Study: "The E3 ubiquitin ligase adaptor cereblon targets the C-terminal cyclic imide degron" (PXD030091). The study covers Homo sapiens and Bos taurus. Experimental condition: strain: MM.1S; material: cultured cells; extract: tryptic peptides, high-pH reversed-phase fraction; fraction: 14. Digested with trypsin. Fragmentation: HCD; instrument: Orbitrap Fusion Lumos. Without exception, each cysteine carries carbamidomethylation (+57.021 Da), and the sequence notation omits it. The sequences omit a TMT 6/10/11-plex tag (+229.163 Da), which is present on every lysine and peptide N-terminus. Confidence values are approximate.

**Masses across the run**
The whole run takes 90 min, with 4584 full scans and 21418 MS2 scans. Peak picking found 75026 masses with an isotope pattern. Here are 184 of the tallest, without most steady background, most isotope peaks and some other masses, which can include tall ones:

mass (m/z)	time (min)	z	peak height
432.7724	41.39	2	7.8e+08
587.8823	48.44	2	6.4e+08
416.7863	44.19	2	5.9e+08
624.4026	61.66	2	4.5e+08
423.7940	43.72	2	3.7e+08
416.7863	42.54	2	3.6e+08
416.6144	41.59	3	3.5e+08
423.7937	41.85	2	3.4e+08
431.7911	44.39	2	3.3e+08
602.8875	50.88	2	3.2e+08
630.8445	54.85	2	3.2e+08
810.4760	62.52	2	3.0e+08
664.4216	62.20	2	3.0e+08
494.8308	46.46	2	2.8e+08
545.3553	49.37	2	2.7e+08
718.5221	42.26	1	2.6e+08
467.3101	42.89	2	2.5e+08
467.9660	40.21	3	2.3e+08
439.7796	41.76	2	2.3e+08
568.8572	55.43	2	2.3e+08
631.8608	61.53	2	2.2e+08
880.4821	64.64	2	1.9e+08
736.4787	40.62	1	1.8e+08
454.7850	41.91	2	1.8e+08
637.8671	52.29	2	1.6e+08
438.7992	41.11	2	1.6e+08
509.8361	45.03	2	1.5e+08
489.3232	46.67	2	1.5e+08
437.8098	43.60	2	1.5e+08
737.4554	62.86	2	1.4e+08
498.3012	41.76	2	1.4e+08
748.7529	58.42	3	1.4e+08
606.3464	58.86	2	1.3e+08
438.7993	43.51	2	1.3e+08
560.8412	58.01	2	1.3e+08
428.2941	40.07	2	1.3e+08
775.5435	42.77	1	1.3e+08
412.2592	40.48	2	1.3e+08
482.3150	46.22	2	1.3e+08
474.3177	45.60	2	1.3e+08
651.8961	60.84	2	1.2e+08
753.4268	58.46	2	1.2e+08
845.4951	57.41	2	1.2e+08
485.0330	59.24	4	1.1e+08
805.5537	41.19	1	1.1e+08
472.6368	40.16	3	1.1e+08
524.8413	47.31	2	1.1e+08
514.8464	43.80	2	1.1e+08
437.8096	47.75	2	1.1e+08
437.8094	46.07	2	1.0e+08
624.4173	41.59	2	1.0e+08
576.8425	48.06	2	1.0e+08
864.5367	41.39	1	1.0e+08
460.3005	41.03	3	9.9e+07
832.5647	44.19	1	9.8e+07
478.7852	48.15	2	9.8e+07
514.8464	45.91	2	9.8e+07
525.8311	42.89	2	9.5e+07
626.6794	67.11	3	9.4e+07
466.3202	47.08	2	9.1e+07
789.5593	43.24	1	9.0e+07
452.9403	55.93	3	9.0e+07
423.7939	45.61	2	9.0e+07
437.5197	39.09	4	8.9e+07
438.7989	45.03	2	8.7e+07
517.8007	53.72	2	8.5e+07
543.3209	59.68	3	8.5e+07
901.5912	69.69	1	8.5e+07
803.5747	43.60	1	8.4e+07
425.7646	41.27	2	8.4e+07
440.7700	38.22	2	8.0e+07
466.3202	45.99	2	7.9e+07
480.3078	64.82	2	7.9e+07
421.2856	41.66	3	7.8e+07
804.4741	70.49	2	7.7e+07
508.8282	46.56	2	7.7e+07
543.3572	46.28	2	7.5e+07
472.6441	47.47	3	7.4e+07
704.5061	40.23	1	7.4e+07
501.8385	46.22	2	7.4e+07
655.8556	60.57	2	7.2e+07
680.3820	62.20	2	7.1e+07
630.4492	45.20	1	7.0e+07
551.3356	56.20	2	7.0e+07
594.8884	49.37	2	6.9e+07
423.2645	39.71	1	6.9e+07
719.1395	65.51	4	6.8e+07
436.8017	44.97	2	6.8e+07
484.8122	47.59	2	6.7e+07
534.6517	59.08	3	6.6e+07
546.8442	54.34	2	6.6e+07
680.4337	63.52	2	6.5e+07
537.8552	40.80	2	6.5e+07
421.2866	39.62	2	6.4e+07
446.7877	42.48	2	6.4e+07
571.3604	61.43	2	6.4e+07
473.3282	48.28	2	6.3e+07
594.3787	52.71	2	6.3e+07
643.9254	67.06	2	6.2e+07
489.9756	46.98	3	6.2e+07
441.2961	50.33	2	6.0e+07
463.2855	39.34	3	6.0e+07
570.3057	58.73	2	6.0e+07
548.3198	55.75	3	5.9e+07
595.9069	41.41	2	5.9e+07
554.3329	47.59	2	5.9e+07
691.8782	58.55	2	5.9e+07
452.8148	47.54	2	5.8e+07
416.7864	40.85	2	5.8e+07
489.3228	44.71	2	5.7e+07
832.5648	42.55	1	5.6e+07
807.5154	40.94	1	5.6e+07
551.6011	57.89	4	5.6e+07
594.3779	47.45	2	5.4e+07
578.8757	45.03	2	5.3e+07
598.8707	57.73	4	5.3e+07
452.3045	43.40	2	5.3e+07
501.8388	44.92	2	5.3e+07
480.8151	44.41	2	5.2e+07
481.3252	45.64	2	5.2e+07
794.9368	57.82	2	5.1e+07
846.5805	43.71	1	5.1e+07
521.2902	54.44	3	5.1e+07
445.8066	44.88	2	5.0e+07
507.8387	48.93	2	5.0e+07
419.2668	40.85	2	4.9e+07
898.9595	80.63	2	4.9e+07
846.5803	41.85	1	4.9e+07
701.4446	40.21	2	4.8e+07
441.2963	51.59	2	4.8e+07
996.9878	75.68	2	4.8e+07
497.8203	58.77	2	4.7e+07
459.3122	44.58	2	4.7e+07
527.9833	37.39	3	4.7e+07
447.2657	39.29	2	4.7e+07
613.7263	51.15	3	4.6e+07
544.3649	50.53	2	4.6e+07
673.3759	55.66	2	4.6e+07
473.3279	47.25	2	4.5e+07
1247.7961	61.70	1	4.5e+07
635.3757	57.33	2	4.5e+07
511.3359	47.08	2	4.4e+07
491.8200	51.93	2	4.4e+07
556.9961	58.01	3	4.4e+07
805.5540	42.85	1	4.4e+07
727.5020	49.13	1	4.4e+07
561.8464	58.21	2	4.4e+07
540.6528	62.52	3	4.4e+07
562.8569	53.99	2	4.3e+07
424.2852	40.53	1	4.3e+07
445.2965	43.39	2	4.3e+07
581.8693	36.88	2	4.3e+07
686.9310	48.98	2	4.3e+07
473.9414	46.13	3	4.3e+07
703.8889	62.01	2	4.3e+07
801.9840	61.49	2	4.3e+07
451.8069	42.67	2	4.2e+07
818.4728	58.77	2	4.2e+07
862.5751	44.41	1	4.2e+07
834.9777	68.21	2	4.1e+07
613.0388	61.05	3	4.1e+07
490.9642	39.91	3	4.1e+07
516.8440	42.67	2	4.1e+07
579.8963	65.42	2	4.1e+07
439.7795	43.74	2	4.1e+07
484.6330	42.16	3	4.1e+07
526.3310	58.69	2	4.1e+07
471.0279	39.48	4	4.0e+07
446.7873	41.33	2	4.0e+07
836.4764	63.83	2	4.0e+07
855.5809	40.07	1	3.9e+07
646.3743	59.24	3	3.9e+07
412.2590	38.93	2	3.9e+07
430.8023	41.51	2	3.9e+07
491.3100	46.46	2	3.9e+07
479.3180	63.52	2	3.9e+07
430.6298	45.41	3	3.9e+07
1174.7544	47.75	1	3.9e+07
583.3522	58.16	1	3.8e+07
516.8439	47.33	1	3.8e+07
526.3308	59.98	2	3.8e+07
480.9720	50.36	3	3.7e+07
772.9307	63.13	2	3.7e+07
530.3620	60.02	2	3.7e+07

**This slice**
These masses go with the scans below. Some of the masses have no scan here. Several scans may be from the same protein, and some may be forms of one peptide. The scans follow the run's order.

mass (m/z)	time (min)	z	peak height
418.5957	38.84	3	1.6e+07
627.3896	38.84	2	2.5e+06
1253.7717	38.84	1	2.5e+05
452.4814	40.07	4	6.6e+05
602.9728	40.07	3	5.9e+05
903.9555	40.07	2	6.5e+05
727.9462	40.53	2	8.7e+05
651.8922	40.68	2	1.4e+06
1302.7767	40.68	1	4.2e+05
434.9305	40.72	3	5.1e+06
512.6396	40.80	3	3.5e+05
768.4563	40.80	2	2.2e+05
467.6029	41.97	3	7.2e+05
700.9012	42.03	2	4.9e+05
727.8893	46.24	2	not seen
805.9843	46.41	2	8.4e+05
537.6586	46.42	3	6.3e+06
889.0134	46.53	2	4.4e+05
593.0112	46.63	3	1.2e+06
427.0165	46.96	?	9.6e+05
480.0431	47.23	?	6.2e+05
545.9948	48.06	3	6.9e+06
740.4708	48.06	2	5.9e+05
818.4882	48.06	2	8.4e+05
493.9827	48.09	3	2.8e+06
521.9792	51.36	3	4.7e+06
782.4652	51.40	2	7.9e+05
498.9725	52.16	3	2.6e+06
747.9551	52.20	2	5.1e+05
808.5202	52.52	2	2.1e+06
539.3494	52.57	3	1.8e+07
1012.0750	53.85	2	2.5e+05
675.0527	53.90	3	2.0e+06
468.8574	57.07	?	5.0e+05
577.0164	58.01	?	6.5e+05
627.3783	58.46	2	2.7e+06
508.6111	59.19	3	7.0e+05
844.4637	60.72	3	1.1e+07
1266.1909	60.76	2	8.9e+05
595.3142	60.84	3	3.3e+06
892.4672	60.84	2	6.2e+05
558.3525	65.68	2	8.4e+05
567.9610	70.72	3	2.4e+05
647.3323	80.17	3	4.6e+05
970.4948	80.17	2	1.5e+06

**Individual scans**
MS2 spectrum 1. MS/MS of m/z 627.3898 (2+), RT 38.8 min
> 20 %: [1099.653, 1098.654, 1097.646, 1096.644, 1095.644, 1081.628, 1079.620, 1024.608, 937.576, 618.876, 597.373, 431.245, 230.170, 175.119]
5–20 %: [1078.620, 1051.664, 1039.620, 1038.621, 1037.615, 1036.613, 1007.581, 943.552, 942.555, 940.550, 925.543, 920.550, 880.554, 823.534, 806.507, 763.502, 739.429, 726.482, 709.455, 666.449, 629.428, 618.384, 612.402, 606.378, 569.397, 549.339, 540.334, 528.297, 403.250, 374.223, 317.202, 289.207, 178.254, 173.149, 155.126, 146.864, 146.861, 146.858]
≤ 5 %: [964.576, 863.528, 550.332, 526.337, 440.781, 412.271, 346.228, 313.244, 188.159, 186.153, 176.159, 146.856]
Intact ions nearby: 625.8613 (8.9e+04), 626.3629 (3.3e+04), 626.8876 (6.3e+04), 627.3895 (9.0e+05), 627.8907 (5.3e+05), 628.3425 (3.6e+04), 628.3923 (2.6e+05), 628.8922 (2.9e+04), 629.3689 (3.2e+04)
Rank 1: SGGPPPKR
Confidence: 99%
Other candidates: -
Source protein: RNA-binding motif protein, X chromosome (RBMX, P38159)
Fragment ions:
- 175.119: y1
- 230.170: intact tag
- 289.207: a1
- 317.202: b1
- 346.228: a2
- 374.223: b2
- 403.250: a3
- 412.271: y5++
- 431.245: b3
- 440.781: y6++
- 528.297: b4
- 540.334: b7++
- 612.402: y3-NH3
- 618.384: prec-H2O++
- 618.876: prec-NH3++
- 629.428: y3
- 709.455: y4-NH3
- 726.482: y4
- 806.507: y5-NH3
- 823.534: y5
- 863.528: y6-NH3
- 880.554: y6
- 920.550: y7-NH3
- 937.576: y7

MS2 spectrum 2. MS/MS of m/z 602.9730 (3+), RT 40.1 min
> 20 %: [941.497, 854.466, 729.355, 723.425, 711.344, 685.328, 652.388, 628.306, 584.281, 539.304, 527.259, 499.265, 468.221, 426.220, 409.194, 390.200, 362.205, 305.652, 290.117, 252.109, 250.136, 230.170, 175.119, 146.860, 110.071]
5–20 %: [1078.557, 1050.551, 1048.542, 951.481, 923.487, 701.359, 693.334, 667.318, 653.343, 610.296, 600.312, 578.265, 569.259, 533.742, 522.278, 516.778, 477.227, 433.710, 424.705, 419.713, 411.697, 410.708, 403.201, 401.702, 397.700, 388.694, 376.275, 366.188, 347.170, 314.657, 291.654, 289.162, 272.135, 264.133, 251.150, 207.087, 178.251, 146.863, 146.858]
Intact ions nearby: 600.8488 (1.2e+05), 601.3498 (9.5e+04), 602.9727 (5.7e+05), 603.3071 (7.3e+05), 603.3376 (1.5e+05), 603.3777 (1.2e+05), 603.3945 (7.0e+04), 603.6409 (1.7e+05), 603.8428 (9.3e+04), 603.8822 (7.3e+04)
Rank 1: CHTTHSMALIHNR
Confidence: 99%
Other candidates: -
Source protein: DNA replication licensing factor MCM4 (MCM4, P33991)
Fragment ions:
- 110.071: immonium H
- 175.119: y1
- 230.170: intact tag
- 251.150: internal IH
- 252.109: internal HN
- 264.133: b2++
- 272.135: y2-NH3
- 289.162: y2
- 290.117: internal SMA
- 305.652: b3-H2O++
- 314.657: b3++
- 390.200: b1
- 403.201: internal SMAL
- 409.194: y3-NH3
- 424.705: b5-H2O++
- 426.220: y3
- 433.710: b5++
- 468.221: b6-H2O++
- 477.227: b6++
- 499.265: a2
- 522.278: y4-NH3
- 527.259: b2
- 533.742: b7-H2O++
- 539.304: y4
- 569.259: b8-H2O++
- 578.265: b8++
- 600.312: a3
- 610.296: b3-H2O
- 628.306: b3
- 652.388: y5
- 701.359: a4
- 711.344: b4-H2O
- 723.425: y6
- 729.355: b4
- 854.466: y7
- 923.487: y8-H2O
- 941.497: y8
- 1078.557: y9

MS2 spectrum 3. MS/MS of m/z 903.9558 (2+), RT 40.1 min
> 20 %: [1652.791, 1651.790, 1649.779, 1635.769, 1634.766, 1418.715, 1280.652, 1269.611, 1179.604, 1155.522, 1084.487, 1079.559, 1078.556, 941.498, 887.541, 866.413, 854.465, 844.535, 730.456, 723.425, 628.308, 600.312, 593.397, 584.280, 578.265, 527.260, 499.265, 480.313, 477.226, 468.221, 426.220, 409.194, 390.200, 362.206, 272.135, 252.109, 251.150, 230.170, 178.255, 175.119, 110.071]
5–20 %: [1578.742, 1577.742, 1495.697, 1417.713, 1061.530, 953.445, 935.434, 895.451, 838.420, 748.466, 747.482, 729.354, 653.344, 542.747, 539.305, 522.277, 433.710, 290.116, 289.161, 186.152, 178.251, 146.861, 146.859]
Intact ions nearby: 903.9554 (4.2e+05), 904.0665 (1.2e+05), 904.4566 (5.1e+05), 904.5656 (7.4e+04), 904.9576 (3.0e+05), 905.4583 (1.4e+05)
Same neutral mass as scan 2, at another charge and at about the same time. Recurring here: scan 2's y1, y2, y3, y4, y6, y7, y8 and y9.
Rank 1: CHTTHSMALIHNR
Confidence: 99%
Other candidates: -
Source protein: DNA replication licensing factor MCM4 (MCM4, P33991)
Fragment ions:
- 110.071: immonium H
- 175.119: y1
- 230.170: intact tag
- 251.150: internal IH
- 252.109: internal HN
- 272.135: y2-NH3
- 289.161: y2
- 290.116: internal SMA
- 390.200: b1
- 409.194: y3-NH3
- 426.220: y3
- 468.221: b6-H2O++
- 477.226: b6++
- 499.265: a2
- 522.277: y4-NH3
- 527.260: b2
- 539.305: y4
- 542.747: b7++
- 578.265: b8++
- 600.312: a3
- 628.308: b3
- 723.425: y6
- 729.354: b4
- 838.420: a5
- 854.465: y7
- 866.413: b5
- 935.434: b6-H2O
- 941.498: y8
- 953.445: b6
- 1061.530: y9-NH3
- 1078.556: y9
- 1079.559: y9 isotope
- 1084.487: b7
- 1155.522: b8
- 1179.604: y10
- 1280.652: y11
- 1417.713: y12

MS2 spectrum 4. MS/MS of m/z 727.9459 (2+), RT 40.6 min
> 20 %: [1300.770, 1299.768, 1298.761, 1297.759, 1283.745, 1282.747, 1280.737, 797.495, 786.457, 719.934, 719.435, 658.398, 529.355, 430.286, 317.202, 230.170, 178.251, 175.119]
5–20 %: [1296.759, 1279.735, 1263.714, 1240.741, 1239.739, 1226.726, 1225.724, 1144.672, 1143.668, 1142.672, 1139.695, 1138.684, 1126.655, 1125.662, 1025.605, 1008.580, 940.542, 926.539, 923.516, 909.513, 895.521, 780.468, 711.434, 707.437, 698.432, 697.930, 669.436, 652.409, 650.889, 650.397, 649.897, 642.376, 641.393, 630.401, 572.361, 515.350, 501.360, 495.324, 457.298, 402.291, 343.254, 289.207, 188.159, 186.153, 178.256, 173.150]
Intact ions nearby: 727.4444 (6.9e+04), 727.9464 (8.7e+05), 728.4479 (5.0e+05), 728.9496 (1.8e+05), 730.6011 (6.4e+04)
Rank 1: SLVEQHKR
Confidence: 99%
Other candidates: -
Source protein: Nuclear mitotic apparatus protein 1 (NUMA1, Q14980)
Fragment ions:
- 175.119: y1
- 230.170: intact tag
- 289.207: a1
- 317.202: b1
- 402.291: a2
- 430.286: b2
- 501.360: a3
- 515.350: y2-NH3
- 529.355: b3
- 630.401: a4
- 652.409: y3-NH3
- 658.398: b4
- 669.436: y3
- 719.435: prec-NH3++
- 719.934: prec-NH3++ isotope
- 780.468: y4-NH3
- 786.457: b5
- 797.495: y4
- 895.521: a6
- 909.513: y5-NH3
- 923.516: b6
- 926.539: y5
- 1008.580: y6-NH3
- 1025.605: y6
- 1138.684: y7
- 1139.695: y7 isotope

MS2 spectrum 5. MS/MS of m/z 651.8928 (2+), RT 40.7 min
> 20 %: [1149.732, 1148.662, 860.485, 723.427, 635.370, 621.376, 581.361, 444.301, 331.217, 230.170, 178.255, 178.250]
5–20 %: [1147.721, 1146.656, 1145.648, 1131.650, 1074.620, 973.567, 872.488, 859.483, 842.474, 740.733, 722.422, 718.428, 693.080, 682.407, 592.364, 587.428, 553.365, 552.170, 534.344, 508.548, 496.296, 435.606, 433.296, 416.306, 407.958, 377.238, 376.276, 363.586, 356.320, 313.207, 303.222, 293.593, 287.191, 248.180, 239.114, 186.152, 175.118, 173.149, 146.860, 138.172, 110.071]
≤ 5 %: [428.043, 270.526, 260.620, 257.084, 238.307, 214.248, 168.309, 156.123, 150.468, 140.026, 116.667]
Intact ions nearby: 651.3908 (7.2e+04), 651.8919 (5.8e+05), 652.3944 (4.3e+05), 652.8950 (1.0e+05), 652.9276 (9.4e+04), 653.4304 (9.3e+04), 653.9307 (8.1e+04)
Rank 1: TIHTSTGK
Confidence: 99%
Other candidates: -
Source protein: Delta(14)-sterol reductase LBR (LBR, Q14739)
Fragment ions:
- 110.071: immonium H
- 230.170: intact tag
- 303.222: a1
- 331.217: b1
- 376.276: y1
- 416.306: a2
- 433.296: y2
- 444.301: b2
- 534.344: y3
- 553.365: a3
- 581.361: b3
- 621.376: y4
- 682.407: b4
- 722.422: y5
- 859.483: y6

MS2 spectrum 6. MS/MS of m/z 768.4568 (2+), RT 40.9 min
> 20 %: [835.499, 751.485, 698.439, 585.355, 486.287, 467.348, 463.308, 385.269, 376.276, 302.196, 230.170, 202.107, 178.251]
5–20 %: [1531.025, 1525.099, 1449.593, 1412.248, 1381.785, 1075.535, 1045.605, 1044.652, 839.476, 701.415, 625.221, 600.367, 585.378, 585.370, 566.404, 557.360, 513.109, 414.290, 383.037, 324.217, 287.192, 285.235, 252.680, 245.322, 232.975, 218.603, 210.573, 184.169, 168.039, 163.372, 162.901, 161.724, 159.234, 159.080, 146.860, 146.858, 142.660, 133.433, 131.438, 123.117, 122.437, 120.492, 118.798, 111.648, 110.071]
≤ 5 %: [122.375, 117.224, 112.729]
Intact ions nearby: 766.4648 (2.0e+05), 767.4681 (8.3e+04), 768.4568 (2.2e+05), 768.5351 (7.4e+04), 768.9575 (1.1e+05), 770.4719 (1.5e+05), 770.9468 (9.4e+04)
Rank 1: GAGAVIHTHSK
Confidence: 99%
Other candidates: -
Source protein: Methylthioribulose-1-phosphate dehydratase (APIP, Q96GX9)
Fragment ions:
- 110.071: immonium H
- 230.170: intact tag
- 287.192: b1
- 376.276: y1
- 463.308: y2
- 486.287: b4
- 557.360: a5
- 585.355: b5
- 600.367: y3
- 698.439: b6
- 701.415: y4
- 835.499: b7

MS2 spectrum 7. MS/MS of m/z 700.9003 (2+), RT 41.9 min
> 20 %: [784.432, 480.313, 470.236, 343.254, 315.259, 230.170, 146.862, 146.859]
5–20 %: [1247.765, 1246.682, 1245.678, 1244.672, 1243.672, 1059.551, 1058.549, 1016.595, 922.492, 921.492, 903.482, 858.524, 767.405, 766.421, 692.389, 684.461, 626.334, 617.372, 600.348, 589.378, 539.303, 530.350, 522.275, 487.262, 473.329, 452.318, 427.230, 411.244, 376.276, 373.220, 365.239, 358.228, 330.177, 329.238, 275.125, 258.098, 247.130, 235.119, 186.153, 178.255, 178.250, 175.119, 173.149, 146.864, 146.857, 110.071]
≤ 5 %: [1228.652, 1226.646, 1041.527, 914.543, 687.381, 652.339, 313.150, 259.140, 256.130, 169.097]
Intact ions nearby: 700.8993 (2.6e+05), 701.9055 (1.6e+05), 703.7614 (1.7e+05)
Rank 1: IHHPSLPASGR
Confidence: 99%
Other candidates: -
Source protein: Tapasin (TAPBP, O15533)
Fragment ions:
- 110.071: immonium H
- 169.097: internal PA
- 175.119: y1
- 230.170: intact tag
- 235.119: internal HP
- 247.130: internal HH-CO
- 256.130: internal PAS
- 275.125: internal HH
- 313.150: internal PASG
- 315.259: a1
- 343.254: b1
- 452.318: a2
- 470.236: y5-NH3
- 480.313: b2
- 487.262: y5
- 589.378: a3
- 600.348: y6
- 617.372: b3
- 687.381: y7
- 692.389: prec-NH3++
- 766.421: y8-H2O
- 767.405: y8-NH3
- 784.432: y8
- 903.482: y9-H2O
- 914.543: b6
- 921.492: y9
- 922.492: y9 isotope
- 1041.527: y10-NH3
- 1058.549: y10
- 1059.551: y10 isotope

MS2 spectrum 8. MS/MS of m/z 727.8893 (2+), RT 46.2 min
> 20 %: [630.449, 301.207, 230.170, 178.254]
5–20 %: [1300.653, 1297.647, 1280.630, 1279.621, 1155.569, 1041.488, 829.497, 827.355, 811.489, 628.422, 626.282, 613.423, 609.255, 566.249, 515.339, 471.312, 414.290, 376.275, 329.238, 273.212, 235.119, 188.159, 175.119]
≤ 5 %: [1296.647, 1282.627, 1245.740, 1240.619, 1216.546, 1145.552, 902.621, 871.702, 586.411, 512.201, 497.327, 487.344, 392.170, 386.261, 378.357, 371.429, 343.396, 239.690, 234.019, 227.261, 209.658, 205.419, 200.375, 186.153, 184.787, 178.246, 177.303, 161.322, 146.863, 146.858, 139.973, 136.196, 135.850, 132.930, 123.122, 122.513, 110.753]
Rank 1: ALTISNPHGCR
Confidence: 99%
Other candidates: -
Source protein: Interferon regulatory factor 5 (IRF5, Q13568)
Fragment ions:
- 175.119: y1
- 230.170: intact tag
- 273.212: a1
- 301.207: b1
- 392.170: y3
- 414.290: b2
- 487.344: a3
- 497.327: b3-H2O
- 512.201: y4-NH3
- 515.339: b3
- 609.255: y5-NH3
- 626.282: y5
- 628.422: b4
- 811.489: b6-H2O
- 827.355: y7
- 829.497: b6
- 1041.488: y9

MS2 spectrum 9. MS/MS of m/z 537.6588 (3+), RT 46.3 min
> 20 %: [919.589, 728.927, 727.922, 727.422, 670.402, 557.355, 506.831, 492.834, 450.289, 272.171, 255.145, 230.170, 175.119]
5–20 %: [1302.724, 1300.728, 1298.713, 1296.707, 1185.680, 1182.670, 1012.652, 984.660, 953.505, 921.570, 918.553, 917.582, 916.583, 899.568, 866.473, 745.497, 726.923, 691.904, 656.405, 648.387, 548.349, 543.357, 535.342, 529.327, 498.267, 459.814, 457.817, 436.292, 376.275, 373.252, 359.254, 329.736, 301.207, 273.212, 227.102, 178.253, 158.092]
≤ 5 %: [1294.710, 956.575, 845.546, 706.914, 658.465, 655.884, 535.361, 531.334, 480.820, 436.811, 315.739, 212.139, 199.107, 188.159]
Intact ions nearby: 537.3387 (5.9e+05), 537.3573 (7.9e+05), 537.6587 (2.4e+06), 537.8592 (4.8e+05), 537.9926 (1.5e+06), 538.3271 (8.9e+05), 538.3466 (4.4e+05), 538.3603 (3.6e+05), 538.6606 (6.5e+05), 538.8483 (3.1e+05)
Rank 1: AKSPGLTPEPR
Confidence: 99%
Other candidates: -
Source protein: P-selectin glycoprotein ligand 1 (SELPLG, Q14242)
Fragment ions:
- 158.092: y1-NH3
- 175.119: y1
- 199.107: internal TP
- 227.102: internal PE
- 230.170: intact tag
- 255.145: y2-NH3
- 272.171: y2
- 273.212: a1
- 301.207: b1
- 329.736: b2++
- 373.252: b3++
- 450.289: b5++
- 498.267: y4
- 506.831: b6++
- 548.349: b7-H2O++
- 557.355: b7++
- 655.884: y10++
- 658.465: b2
- 670.402: b9++
- 745.497: b3
- 866.473: y8
- 899.568: b5
- 953.505: y9
- 984.660: a6
- 1012.652: b6

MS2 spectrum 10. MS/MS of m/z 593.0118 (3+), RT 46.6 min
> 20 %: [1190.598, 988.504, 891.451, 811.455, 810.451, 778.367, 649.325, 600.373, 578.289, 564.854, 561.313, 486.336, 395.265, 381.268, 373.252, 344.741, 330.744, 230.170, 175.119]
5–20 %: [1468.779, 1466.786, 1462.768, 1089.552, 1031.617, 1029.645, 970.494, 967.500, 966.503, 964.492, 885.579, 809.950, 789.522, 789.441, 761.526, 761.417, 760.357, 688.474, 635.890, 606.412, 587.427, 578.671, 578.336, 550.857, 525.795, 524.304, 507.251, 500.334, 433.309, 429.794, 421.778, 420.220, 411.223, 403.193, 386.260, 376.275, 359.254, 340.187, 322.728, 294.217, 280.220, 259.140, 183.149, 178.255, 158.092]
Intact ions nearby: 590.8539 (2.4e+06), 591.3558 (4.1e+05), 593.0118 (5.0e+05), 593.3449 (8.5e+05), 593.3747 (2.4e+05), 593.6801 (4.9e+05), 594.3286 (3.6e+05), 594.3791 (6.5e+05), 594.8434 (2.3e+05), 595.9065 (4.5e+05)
Rank 1: KTTPIEAASSGTR
Confidence: 99%
Other candidates: -
Source protein: Hematopoietic lineage cell-specific protein (HCLS1, P14317)
Fragment ions:
- 158.092: y1-NH3
- 175.119: y1
- 230.170: intact tag
- 259.140: y2-NH3
- 294.217: b1++
- 340.187: internal PIE
- 344.741: b2++
- 386.260: b3-H2O++
- 395.265: b3++
- 403.193: y4-NH3
- 411.223: internal PIEA
- 420.220: y4
- 500.334: b5++
- 507.251: y5
- 564.854: b6++
- 578.289: y6
- 587.427: b1
- 600.373: b7++
- 635.890: b8++
- 649.325: y7
- 688.474: b2
- 760.357: y8-H2O
- 761.526: a3
- 778.367: y8
- 789.522: b3
- 891.451: y9
- 970.494: y10-H2O
- 988.504: y10
- 1089.552: y11
- 1190.598: y12

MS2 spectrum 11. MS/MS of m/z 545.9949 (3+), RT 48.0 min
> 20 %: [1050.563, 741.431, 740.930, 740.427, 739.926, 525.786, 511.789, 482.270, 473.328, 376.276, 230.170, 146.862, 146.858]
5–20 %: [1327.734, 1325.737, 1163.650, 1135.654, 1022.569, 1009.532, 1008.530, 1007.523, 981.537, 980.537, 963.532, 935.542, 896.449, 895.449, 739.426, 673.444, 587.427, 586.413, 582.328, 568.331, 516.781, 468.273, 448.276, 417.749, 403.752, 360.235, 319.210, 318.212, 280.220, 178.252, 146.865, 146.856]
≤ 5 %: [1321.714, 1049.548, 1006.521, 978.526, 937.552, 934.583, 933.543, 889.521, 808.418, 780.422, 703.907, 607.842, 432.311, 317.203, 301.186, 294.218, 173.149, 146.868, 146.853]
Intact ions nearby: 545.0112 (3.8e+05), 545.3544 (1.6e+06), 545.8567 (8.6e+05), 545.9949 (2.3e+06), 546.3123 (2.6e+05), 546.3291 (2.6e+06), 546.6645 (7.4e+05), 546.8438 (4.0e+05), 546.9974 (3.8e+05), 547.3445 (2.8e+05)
Rank 1: KCSESIPK
Confidence: 99%
Other candidates: -
Source protein: Poly [ADP-ribose] polymerase 1 (PARP1, P09874)
Fragment ions:
- 230.170: intact tag
- 294.218: b1++
- 376.276: y1
- 417.749: b3++
- 473.328: y2
- 482.270: b4++
- 516.781: b5-H2O++
- 525.786: b5++
- 582.328: b6++
- 586.413: y3
- 587.427: b1
- 673.444: y4
- 889.521: y6
- 935.542: a4
- 963.532: b4
- 1022.569: a5
- 1049.548: y7
- 1050.563: b5
- 1135.654: a6
- 1163.650: b6

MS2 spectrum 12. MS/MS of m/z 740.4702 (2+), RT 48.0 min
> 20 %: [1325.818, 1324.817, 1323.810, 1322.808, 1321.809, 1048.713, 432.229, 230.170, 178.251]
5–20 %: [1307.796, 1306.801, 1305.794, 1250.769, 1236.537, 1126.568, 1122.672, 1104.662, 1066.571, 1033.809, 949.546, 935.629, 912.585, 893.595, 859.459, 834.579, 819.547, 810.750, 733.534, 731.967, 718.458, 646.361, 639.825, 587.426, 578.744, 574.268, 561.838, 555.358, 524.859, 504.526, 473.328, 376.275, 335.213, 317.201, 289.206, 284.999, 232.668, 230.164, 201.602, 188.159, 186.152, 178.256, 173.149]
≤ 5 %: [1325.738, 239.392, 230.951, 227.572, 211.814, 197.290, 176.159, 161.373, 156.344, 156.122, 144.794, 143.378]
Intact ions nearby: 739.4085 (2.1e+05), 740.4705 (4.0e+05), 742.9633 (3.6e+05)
Rank 1: SDLTTKK
Confidence: 99%
Other candidates: -
Source protein: Ras-related protein Rab-1B (RAB1B, Q9H0U4) (or a close relative)
Fragment ions:
- 230.170: intact tag
- 289.206: a1
- 317.201: b1
- 376.275: y1
- 432.229: b2
- 524.859: y5++
- 646.361: b4
- 733.534: y2
- 834.579: y3
- 935.629: y4
- 1048.713: y5
- 1104.662: b6

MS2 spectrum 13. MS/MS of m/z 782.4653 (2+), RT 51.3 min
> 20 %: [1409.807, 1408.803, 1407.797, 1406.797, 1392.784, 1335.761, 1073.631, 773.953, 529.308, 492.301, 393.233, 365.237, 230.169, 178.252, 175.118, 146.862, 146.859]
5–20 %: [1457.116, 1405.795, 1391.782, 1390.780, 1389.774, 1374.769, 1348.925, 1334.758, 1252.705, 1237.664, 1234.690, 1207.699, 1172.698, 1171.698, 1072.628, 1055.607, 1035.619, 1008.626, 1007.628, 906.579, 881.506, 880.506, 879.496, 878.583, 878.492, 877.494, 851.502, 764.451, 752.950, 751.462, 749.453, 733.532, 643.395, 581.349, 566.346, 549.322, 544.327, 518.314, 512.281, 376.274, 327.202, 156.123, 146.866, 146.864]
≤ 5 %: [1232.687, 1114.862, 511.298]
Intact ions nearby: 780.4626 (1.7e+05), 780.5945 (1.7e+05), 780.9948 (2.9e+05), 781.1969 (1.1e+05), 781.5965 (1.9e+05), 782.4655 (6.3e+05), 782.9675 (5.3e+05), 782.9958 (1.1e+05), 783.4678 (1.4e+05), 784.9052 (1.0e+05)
Rank 1: YVGKEPSGLR
Confidence: 99%
Other candidates: -
Source protein: Glutaminase kidney isoform, mitochondrial (GLS, O94925)
Fragment ions:
- 175.118: y1
- 230.169: intact tag
- 365.237: a1
- 393.233: b1
- 492.301: b2
- 511.298: y5-H2O
- 512.281: y5-NH3
- 518.314: b5++
- 529.308: y5
- 544.327: internal GKE
- 549.322: b3
- 643.395: internal VGKE
- 773.953: prec-NH3++
- 878.583: a4
- 906.579: b4
- 1007.628: a5
- 1008.626: a5 isotope
- 1035.619: b5
- 1055.607: y8-NH3
- 1072.628: y8
- 1073.631: y8 isotope
- 1171.698: y9
- 1172.698: y9 isotope

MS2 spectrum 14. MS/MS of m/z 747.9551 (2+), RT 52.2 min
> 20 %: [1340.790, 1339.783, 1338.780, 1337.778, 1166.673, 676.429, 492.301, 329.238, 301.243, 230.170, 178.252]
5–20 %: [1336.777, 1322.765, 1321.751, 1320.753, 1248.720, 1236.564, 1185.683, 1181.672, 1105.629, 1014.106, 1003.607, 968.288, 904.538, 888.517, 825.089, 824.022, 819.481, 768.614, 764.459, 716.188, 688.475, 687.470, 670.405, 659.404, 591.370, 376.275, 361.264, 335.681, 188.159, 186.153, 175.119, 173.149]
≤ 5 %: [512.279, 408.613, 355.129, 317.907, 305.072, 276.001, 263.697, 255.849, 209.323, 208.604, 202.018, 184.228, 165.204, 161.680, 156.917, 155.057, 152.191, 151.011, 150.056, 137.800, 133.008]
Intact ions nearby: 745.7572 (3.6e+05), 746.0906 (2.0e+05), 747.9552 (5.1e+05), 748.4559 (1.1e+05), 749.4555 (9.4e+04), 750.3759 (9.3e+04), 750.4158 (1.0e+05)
Rank 1: VYVVEGSKR
Confidence: 99%
Other candidates: -
Source protein: CAAX prenyl protease 1 homolog (ZMPSTE24, O75844)
Fragment ions:
- 175.119: y1
- 230.170: intact tag
- 301.243: a1
- 329.238: b1
- 492.301: b2
- 591.370: b3
- 659.404: y4-NH3
- 676.429: y4
- 819.481: b5
- 904.538: y6
- 1003.607: y7
- 1166.673: y8

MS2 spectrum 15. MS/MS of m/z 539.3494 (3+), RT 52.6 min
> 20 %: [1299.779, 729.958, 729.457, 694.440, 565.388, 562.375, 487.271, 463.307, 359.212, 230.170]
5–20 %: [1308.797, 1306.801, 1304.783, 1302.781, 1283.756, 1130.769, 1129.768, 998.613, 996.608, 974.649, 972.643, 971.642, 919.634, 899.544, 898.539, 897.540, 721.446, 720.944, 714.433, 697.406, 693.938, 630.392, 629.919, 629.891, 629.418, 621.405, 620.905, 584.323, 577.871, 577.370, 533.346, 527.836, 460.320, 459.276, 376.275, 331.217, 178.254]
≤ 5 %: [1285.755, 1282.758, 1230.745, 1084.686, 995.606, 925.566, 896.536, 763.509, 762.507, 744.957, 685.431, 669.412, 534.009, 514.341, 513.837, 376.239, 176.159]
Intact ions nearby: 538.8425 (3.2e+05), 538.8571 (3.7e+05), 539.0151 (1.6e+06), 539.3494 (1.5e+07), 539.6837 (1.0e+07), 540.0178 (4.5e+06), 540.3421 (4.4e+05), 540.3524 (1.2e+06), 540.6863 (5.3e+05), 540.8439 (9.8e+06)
Rank 1: EQPLKVSK
Confidence: 99%
Other candidates: -
Source protein: Alpha-1-antiproteinase (SERPINA1, P34955, Bos taurus)
Fragment ions:
- 230.170: intact tag
- 331.217: a1
- 359.212: b1
- 376.275: y1
- 459.276: a2
- 460.320: y4++
- 463.307: y2
- 487.271: b2
- 527.836: b5++
- 533.346: prec-H2O+++
- 562.375: y3
- 565.388: y6++
- 577.370: b6++
- 577.871: b6++ isotope
- 584.323: b3
- 629.418: y7++
- 629.919: y7++ isotope
- 669.412: a4
- 697.406: b4
- 919.634: y4
- 1129.768: y6
- 1130.769: y6 isotope

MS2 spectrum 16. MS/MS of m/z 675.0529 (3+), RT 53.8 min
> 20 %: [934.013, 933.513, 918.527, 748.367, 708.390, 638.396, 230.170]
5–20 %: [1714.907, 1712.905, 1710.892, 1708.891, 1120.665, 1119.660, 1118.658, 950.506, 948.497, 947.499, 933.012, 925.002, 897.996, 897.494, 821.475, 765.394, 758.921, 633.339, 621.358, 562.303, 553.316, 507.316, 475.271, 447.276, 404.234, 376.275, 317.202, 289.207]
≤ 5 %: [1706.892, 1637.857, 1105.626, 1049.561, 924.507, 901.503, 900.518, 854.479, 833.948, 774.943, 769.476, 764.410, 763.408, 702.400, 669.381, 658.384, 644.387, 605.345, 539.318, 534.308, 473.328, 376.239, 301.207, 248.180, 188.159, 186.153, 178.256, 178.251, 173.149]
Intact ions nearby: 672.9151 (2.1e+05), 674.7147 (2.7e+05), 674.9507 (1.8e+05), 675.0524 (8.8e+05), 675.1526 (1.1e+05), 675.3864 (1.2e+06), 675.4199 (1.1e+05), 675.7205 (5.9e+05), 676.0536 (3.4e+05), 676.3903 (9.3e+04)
Rank 1: SSASADKPLSNMK
Confidence: 99%
Other candidates: -
Source protein: Poly [ADP-ribose] polymerase 1 (PARP1, P09874)
Fragment ions:
- 230.170: intact tag
- 289.207: a1
- 317.202: b1
- 376.239: a2
- 376.275: y1
- 404.234: b2
- 447.276: a3
- 475.271: b3
- 507.316: y2
- 534.308: a4
- 553.316: b7++
- 562.303: b4
- 605.345: a5
- 621.358: y3
- 633.339: b5
- 638.396: y7++
- 658.384: b9++
- 669.381: prec-NH3+++
- 708.390: y4
- 748.367: b6
- 758.921: b11++
- 774.943: y10++
- 821.475: y5
- 900.518: y6-H2O
- 901.503: y6-NH3
- 918.527: y6
- 1105.626: b7

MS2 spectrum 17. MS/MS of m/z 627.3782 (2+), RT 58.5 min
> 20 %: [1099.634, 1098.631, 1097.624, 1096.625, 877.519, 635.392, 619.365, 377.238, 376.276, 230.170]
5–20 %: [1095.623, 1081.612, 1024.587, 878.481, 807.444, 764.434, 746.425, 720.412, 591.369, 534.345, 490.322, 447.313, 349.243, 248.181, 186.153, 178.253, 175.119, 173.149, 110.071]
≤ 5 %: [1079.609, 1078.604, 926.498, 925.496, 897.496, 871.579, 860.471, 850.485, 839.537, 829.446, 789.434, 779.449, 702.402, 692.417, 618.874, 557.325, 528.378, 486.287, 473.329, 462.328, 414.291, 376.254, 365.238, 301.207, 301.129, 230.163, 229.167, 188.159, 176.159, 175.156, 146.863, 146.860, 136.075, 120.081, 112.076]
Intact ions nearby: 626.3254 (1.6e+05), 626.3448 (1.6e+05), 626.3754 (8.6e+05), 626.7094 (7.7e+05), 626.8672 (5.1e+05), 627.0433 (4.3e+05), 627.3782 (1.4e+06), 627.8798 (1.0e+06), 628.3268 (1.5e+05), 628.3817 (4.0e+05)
Rank 1: FLETSAK
Confidence: 95%
Other candidates: -
Source protein: Ras-related protein Rab-1B (RAB1B, Q9H0U4) (or a close relative)
Fragment ions:
- 120.081: immonium F
- 230.170: intact tag
- 349.243: a1
- 376.276: y1
- 377.238: b1
- 447.313: y2
- 462.328: a2
- 490.322: b2
- 534.345: y3
- 591.369: a3
- 619.365: b3
- 635.392: y4
- 692.417: a4
- 702.402: b4-H2O
- 720.412: b4
- 746.425: y5-H2O
- 764.434: y5
- 779.449: a5
- 789.434: b5-H2O
- 807.444: b5
- 850.485: a6
- 860.471: b6-H2O
- 877.519: y6
- 878.481: b6

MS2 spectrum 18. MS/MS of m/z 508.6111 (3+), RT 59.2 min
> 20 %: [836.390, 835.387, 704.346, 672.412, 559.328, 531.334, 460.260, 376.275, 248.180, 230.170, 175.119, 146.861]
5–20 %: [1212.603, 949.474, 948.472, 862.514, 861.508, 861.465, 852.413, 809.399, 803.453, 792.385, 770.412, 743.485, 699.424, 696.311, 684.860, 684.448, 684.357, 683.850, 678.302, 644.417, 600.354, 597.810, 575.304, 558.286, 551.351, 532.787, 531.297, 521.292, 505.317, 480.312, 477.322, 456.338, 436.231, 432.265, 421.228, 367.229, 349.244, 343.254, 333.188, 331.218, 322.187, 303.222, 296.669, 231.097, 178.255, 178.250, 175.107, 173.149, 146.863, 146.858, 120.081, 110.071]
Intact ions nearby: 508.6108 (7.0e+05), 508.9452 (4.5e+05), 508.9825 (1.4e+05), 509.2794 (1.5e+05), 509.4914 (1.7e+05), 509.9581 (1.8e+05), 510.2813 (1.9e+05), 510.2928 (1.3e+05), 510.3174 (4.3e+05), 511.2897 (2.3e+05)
Rank 1: TEVLMENFRR
Confidence: 99%
Other candidates: -
Source protein: RuvB-like 1 (RUVBL1, Q9Y265)
Fragment ions:
- 120.081: immonium F
- 175.119: y1
- 230.170: intact tag
- 296.669: y4++
- 303.222: a1
- 331.218: b1
- 432.265: a2
- 460.260: b2
- 531.334: a3
- 532.787: y8++
- 559.328: b3
- 575.304: y4-NH3
- 644.417: a4
- 672.412: b4
- 704.346: y5-NH3
- 803.453: b5
- 835.387: y6-NH3
- 836.390: y6-NH3 isotope
- 852.413: y6
- 948.472: y7-NH3
- 949.474: y7-NH3 isotope

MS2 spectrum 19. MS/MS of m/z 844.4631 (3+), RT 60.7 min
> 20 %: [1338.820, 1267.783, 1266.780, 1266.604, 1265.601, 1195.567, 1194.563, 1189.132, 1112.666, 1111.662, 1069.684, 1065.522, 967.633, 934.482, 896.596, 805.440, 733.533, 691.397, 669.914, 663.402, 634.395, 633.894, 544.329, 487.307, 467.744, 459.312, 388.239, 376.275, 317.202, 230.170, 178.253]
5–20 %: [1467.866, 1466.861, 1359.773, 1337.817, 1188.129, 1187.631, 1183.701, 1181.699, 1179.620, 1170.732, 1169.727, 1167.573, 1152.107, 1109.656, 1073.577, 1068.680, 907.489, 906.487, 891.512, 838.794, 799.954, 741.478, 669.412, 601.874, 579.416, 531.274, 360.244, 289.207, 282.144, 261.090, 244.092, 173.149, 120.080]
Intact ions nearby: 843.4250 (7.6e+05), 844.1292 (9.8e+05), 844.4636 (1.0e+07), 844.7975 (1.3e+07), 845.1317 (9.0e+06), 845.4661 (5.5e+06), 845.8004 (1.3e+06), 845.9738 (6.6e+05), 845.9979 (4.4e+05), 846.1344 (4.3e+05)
Rank 1: SAVGFNEMEAPTTAYKK
Confidence: 99%
Other candidates: -
Source protein: Hematopoietic lineage cell-specific protein (HCLS1, P14317)
Fragment ions:
- 120.080: immonium F
- 230.170: intact tag
- 244.092: internal NE
- 261.090: internal EM
- 289.207: a1
- 317.202: b1
- 360.244: a2
- 376.275: y1
- 388.239: b2
- 459.312: a3
- 487.307: b3
- 544.329: b4
- 633.894: y7++
- 634.395: y7++ isotope
- 663.402: a5
- 669.412: y8++
- 669.914: y8++ isotope
- 691.397: b5
- 733.533: y2
- 805.440: b6
- 838.794: prec-NH3+++
- 891.512: internal PTTAYK
- 896.596: y3
- 906.487: a7
- 907.489: a7 isotope
- 934.482: b7
- 967.633: y4
- 1065.522: b8
- 1068.680: y5
- 1069.684: y5 isotope
- 1169.727: y6
- 1170.732: y6 isotope
- 1194.563: b9
- 1195.567: b9 isotope
- 1265.601: b10
- 1266.604: b10 isotope
- 1266.780: y7
- 1267.783: y7 isotope
- 1337.817: y8
- 1466.861: y9
- 1467.866: y9 isotope

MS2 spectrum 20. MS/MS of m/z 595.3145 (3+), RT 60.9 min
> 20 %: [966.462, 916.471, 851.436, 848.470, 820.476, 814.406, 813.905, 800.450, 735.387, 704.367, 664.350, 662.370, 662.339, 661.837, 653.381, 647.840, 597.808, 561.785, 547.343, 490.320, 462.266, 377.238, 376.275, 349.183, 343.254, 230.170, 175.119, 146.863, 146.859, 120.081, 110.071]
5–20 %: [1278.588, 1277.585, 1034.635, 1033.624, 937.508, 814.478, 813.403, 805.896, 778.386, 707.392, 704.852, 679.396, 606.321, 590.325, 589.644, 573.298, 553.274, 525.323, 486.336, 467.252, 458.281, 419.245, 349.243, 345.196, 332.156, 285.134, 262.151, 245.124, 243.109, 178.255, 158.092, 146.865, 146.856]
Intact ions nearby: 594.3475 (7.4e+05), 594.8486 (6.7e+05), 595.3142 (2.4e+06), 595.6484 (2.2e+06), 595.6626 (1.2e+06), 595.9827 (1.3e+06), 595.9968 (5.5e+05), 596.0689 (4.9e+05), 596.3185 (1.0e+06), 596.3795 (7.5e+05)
Rank 1: FLGDRDFNQLSSR
Confidence: 99%
Other candidates: -
Source protein: Alpha-fetoprotein (AFP, Q3SZ57, Bos taurus)
Fragment ions:
- 120.081: immonium F
- 158.092: y1-NH3
- 175.119: y1
- 230.170: intact tag
- 245.124: y2-NH3
- 262.151: y2
- 332.156: y3-NH3
- 349.183: y3
- 349.243: a1
- 377.238: b1
- 462.266: y4
- 467.252: b6++
- 490.320: b2
- 547.343: b3
- 553.274: y9-NH3++
- 561.785: y9++
- 573.298: y5-NH3
- 589.644: prec-NH3+++
- 590.325: y5
- 597.808: b8++
- 661.837: b9++
- 662.339: b9++ isotope
- 662.370: b4
- 704.367: y6
- 851.436: y7
- 916.471: b6-NH3
- 966.462: y8
- 1277.585: y11-NH3

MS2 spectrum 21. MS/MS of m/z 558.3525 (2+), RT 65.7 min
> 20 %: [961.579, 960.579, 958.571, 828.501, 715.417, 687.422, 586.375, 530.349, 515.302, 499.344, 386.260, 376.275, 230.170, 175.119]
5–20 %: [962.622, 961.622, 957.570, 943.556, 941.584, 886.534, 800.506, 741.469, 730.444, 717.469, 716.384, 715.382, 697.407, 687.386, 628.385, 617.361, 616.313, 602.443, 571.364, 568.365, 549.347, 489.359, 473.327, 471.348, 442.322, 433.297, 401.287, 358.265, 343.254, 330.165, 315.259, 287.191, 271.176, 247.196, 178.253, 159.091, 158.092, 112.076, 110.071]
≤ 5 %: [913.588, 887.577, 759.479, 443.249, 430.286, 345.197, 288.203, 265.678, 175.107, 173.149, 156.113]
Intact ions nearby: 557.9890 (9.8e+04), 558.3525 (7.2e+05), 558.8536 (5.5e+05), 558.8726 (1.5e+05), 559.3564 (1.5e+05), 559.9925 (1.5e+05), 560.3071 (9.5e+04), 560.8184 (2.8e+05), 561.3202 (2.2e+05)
Rank 1: GVEILSLR
Confidence: 99%
Other candidates: -
Source protein: Mucin-3A (MUC3A, Q02505) (or a close relative)
Fragment ions:
- 158.092: y1-NH3
- 175.119: y1
- 230.170: intact tag
- 271.176: y2-NH3
- 287.191: b1
- 288.203: y2
- 358.265: a2
- 386.260: b2
- 443.249: internal EILS
- 515.302: b3
- 549.347: prec-H2O++
- 628.385: b4
- 730.444: y6
- 741.469: b5
- 800.506: a6
- 828.501: b6
- 913.588: a7
- 941.584: b7

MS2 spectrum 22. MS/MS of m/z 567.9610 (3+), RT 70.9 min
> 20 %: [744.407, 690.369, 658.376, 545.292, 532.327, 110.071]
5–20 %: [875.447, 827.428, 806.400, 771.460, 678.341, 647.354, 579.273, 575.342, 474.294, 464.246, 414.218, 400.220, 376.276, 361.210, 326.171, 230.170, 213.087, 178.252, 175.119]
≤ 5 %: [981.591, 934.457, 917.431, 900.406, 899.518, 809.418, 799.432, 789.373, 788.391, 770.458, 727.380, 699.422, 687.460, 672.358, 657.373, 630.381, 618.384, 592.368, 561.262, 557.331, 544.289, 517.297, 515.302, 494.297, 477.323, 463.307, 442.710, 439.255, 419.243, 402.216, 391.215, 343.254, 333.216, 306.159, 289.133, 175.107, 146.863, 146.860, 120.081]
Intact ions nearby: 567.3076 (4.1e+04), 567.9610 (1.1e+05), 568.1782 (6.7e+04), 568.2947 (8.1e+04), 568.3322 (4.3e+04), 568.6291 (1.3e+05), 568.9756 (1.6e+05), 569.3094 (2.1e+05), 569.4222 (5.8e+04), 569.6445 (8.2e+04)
Rank 1: MLTDHMPDILMR
Confidence: 99%
Other candidates: -
Source protein: Diacylglycerol lipase-beta (DAGLB, Q8NCG7)
Fragment ions:
- 110.071: immonium H
- 175.119: y1
- 213.087: internal PD
- 230.170: intact tag
- 289.133: y2-NH3
- 306.159: y2
- 326.171: internal PDI
- 333.216: a1
- 361.210: b1
- 402.216: y3-NH3
- 414.218: b5++
- 419.243: y3
- 439.255: internal PDIL
- 474.294: b2
- 515.302: y4-NH3
- 532.327: y4
- 557.331: b3-H2O
- 575.342: b3
- 647.354: y5
- 672.358: b4-H2O
- 690.369: b4
- 727.380: y6-NH3
- 744.407: y6
- 799.432: a5
- 809.418: b5-H2O
- 827.428: b5
- 875.447: y7

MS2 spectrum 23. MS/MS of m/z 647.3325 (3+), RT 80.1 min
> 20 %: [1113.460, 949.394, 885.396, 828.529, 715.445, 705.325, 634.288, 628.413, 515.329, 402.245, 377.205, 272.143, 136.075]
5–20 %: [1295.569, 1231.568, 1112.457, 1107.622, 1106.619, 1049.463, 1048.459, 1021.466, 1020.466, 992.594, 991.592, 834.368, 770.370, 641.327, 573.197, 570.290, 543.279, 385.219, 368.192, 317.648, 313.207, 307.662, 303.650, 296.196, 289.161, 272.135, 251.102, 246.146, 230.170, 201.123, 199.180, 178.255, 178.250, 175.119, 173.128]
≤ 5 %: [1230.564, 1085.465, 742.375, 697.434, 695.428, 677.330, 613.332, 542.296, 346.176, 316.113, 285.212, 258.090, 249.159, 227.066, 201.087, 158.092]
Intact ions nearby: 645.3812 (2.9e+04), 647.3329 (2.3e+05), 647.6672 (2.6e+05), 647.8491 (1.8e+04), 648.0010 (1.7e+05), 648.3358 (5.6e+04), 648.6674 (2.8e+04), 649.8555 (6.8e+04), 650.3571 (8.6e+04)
Rank 1: M(ox)PCAEDYLSLILNR
Confidence: 99%
Other candidates: -
Source protein: a variant or close relative of Albumin (ALB, P02769, Bos taurus)
Fragment ions:
- 136.075: immonium Y
- 158.092: y1-NH3
- 173.128: internal LS-CO
- 175.119: y1
- 201.087: internal AE
- 201.123: internal LS
- 230.170: intact tag
- 258.090: internal PC
- 272.135: y2-NH3
- 289.161: y2
- 316.113: internal AED
- 377.205: b1
- 385.219: y3-NH3
- 402.245: y3
- 515.329: y4
- 570.290: b3-CH4SO
- 573.197: internal PCAED
- 628.413: y5
- 634.288: b3
- 641.327: prec-H2O+++
- 677.330: a4
- 697.434: y6-H2O
- 705.325: b4
- 715.445: y6
- 770.370: b5-CH4SO
- 828.529: y7
- 834.368: b5
- 885.396: b6-CH4SO
- 949.394: b6
- 991.592: y8
- 1048.459: b7-CH4SO
- 1049.463: b7-CH4SO isotope
- 1106.619: y9
- 1107.622: y9 isotope
- 1112.457: b7

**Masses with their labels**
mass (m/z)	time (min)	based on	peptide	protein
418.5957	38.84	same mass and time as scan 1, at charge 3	SGGPPPKR	RBMX
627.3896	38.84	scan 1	SGGPPPKR	RBMX
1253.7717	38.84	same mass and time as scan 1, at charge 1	SGGPPPKR	RBMX
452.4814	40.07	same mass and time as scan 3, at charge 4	CHTTHSMALIHNR	MCM4
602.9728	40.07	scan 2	CHTTHSMALIHNR	MCM4
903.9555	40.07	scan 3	CHTTHSMALIHNR	MCM4
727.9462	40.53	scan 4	SLVEQHKR	NUMA1
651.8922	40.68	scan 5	TIHTSTGK	LBR
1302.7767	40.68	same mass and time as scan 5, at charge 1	TIHTSTGK	LBR
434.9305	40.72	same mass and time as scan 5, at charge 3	TIHTSTGK	LBR
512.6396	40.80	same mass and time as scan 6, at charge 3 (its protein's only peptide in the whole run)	GAGAVIHTHSK	APIP (rests on one peptide)
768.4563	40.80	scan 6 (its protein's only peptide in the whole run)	GAGAVIHTHSK	APIP (rests on one peptide)
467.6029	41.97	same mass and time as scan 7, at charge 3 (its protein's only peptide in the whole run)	IHHPSLPASGR	TAPBP (rests on one peptide)
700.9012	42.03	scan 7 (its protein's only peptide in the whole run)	IHHPSLPASGR	TAPBP (rests on one peptide)
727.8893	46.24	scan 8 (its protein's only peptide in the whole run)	ALTISNPHGCR	IRF5 (rests on one peptide)
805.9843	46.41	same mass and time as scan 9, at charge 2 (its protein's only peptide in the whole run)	AKSPGLTPEPR	SELPLG (rests on one peptide)
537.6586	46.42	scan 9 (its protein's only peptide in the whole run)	AKSPGLTPEPR	SELPLG (rests on one peptide)
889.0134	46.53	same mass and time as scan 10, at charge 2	KTTPIEAASSGTR	HCLS1
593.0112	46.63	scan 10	KTTPIEAASSGTR	HCLS1
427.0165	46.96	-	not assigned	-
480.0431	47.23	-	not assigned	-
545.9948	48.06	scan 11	KCSESIPK	PARP1
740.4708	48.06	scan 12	SDLTTKK	RAB1B (or a close relative)
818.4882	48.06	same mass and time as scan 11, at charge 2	KCSESIPK	PARP1
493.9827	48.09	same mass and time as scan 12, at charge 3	SDLTTKK	RAB1B (or a close relative)
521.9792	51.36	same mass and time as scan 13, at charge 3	YVGKEPSGLR	GLS
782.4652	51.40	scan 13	YVGKEPSGLR	GLS
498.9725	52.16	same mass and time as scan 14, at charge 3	VYVVEGSKR	ZMPSTE24
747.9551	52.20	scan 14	VYVVEGSKR	ZMPSTE24
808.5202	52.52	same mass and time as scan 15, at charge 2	EQPLKVSK	SERPINA1
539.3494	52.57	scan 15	EQPLKVSK	SERPINA1
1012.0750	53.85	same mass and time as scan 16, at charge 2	SSASADKPLSNMK	PARP1
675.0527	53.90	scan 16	SSASADKPLSNMK	PARP1
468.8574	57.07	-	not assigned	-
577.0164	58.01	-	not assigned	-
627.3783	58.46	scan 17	FLETSAK	RAB1B (or a close relative)
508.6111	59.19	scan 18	TEVLMENFRR	RUVBL1
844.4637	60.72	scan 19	SAVGFNEMEAPTTAYKK	HCLS1
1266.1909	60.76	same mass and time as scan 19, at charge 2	SAVGFNEMEAPTTAYKK	HCLS1
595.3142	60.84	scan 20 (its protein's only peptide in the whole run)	FLGDRDFNQLSSR	AFP (rests on one peptide)
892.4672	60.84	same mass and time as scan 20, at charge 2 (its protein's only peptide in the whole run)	FLGDRDFNQLSSR	AFP (rests on one peptide)
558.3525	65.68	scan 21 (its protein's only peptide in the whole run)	GVEILSLR	MUC3A (or a close relative) (rests on one peptide)
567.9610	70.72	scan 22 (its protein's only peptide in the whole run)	MLTDHMPDILMR	DAGLB (rests on one peptide)
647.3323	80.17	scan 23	M(ox)PCAEDYLSLILNR	a variant or close relative of ALB
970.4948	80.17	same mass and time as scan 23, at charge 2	M(ox)PCAEDYLSLILNR	a variant or close relative of ALB

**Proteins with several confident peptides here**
- Scans 10 and 19: 2 peptides of Hematopoietic lineage cell-specific protein (HCLS1, P14317). These scans cover residues 208-236 of its 486 residues.
- Scans 11 and 16: 2 peptides of Poly [ADP-ribose] polymerase 1 (PARP1, P09874). These scans cover residues 23-30 and 382-394 of its 1014 residues.
- Scans 12 and 17: 2 peptides of Ras-related protein Rab-1B (RAB1B, Q9H0U4). These scans cover residues 123-129 and 147-153 of its 201 residues. Each could also come from a close relative.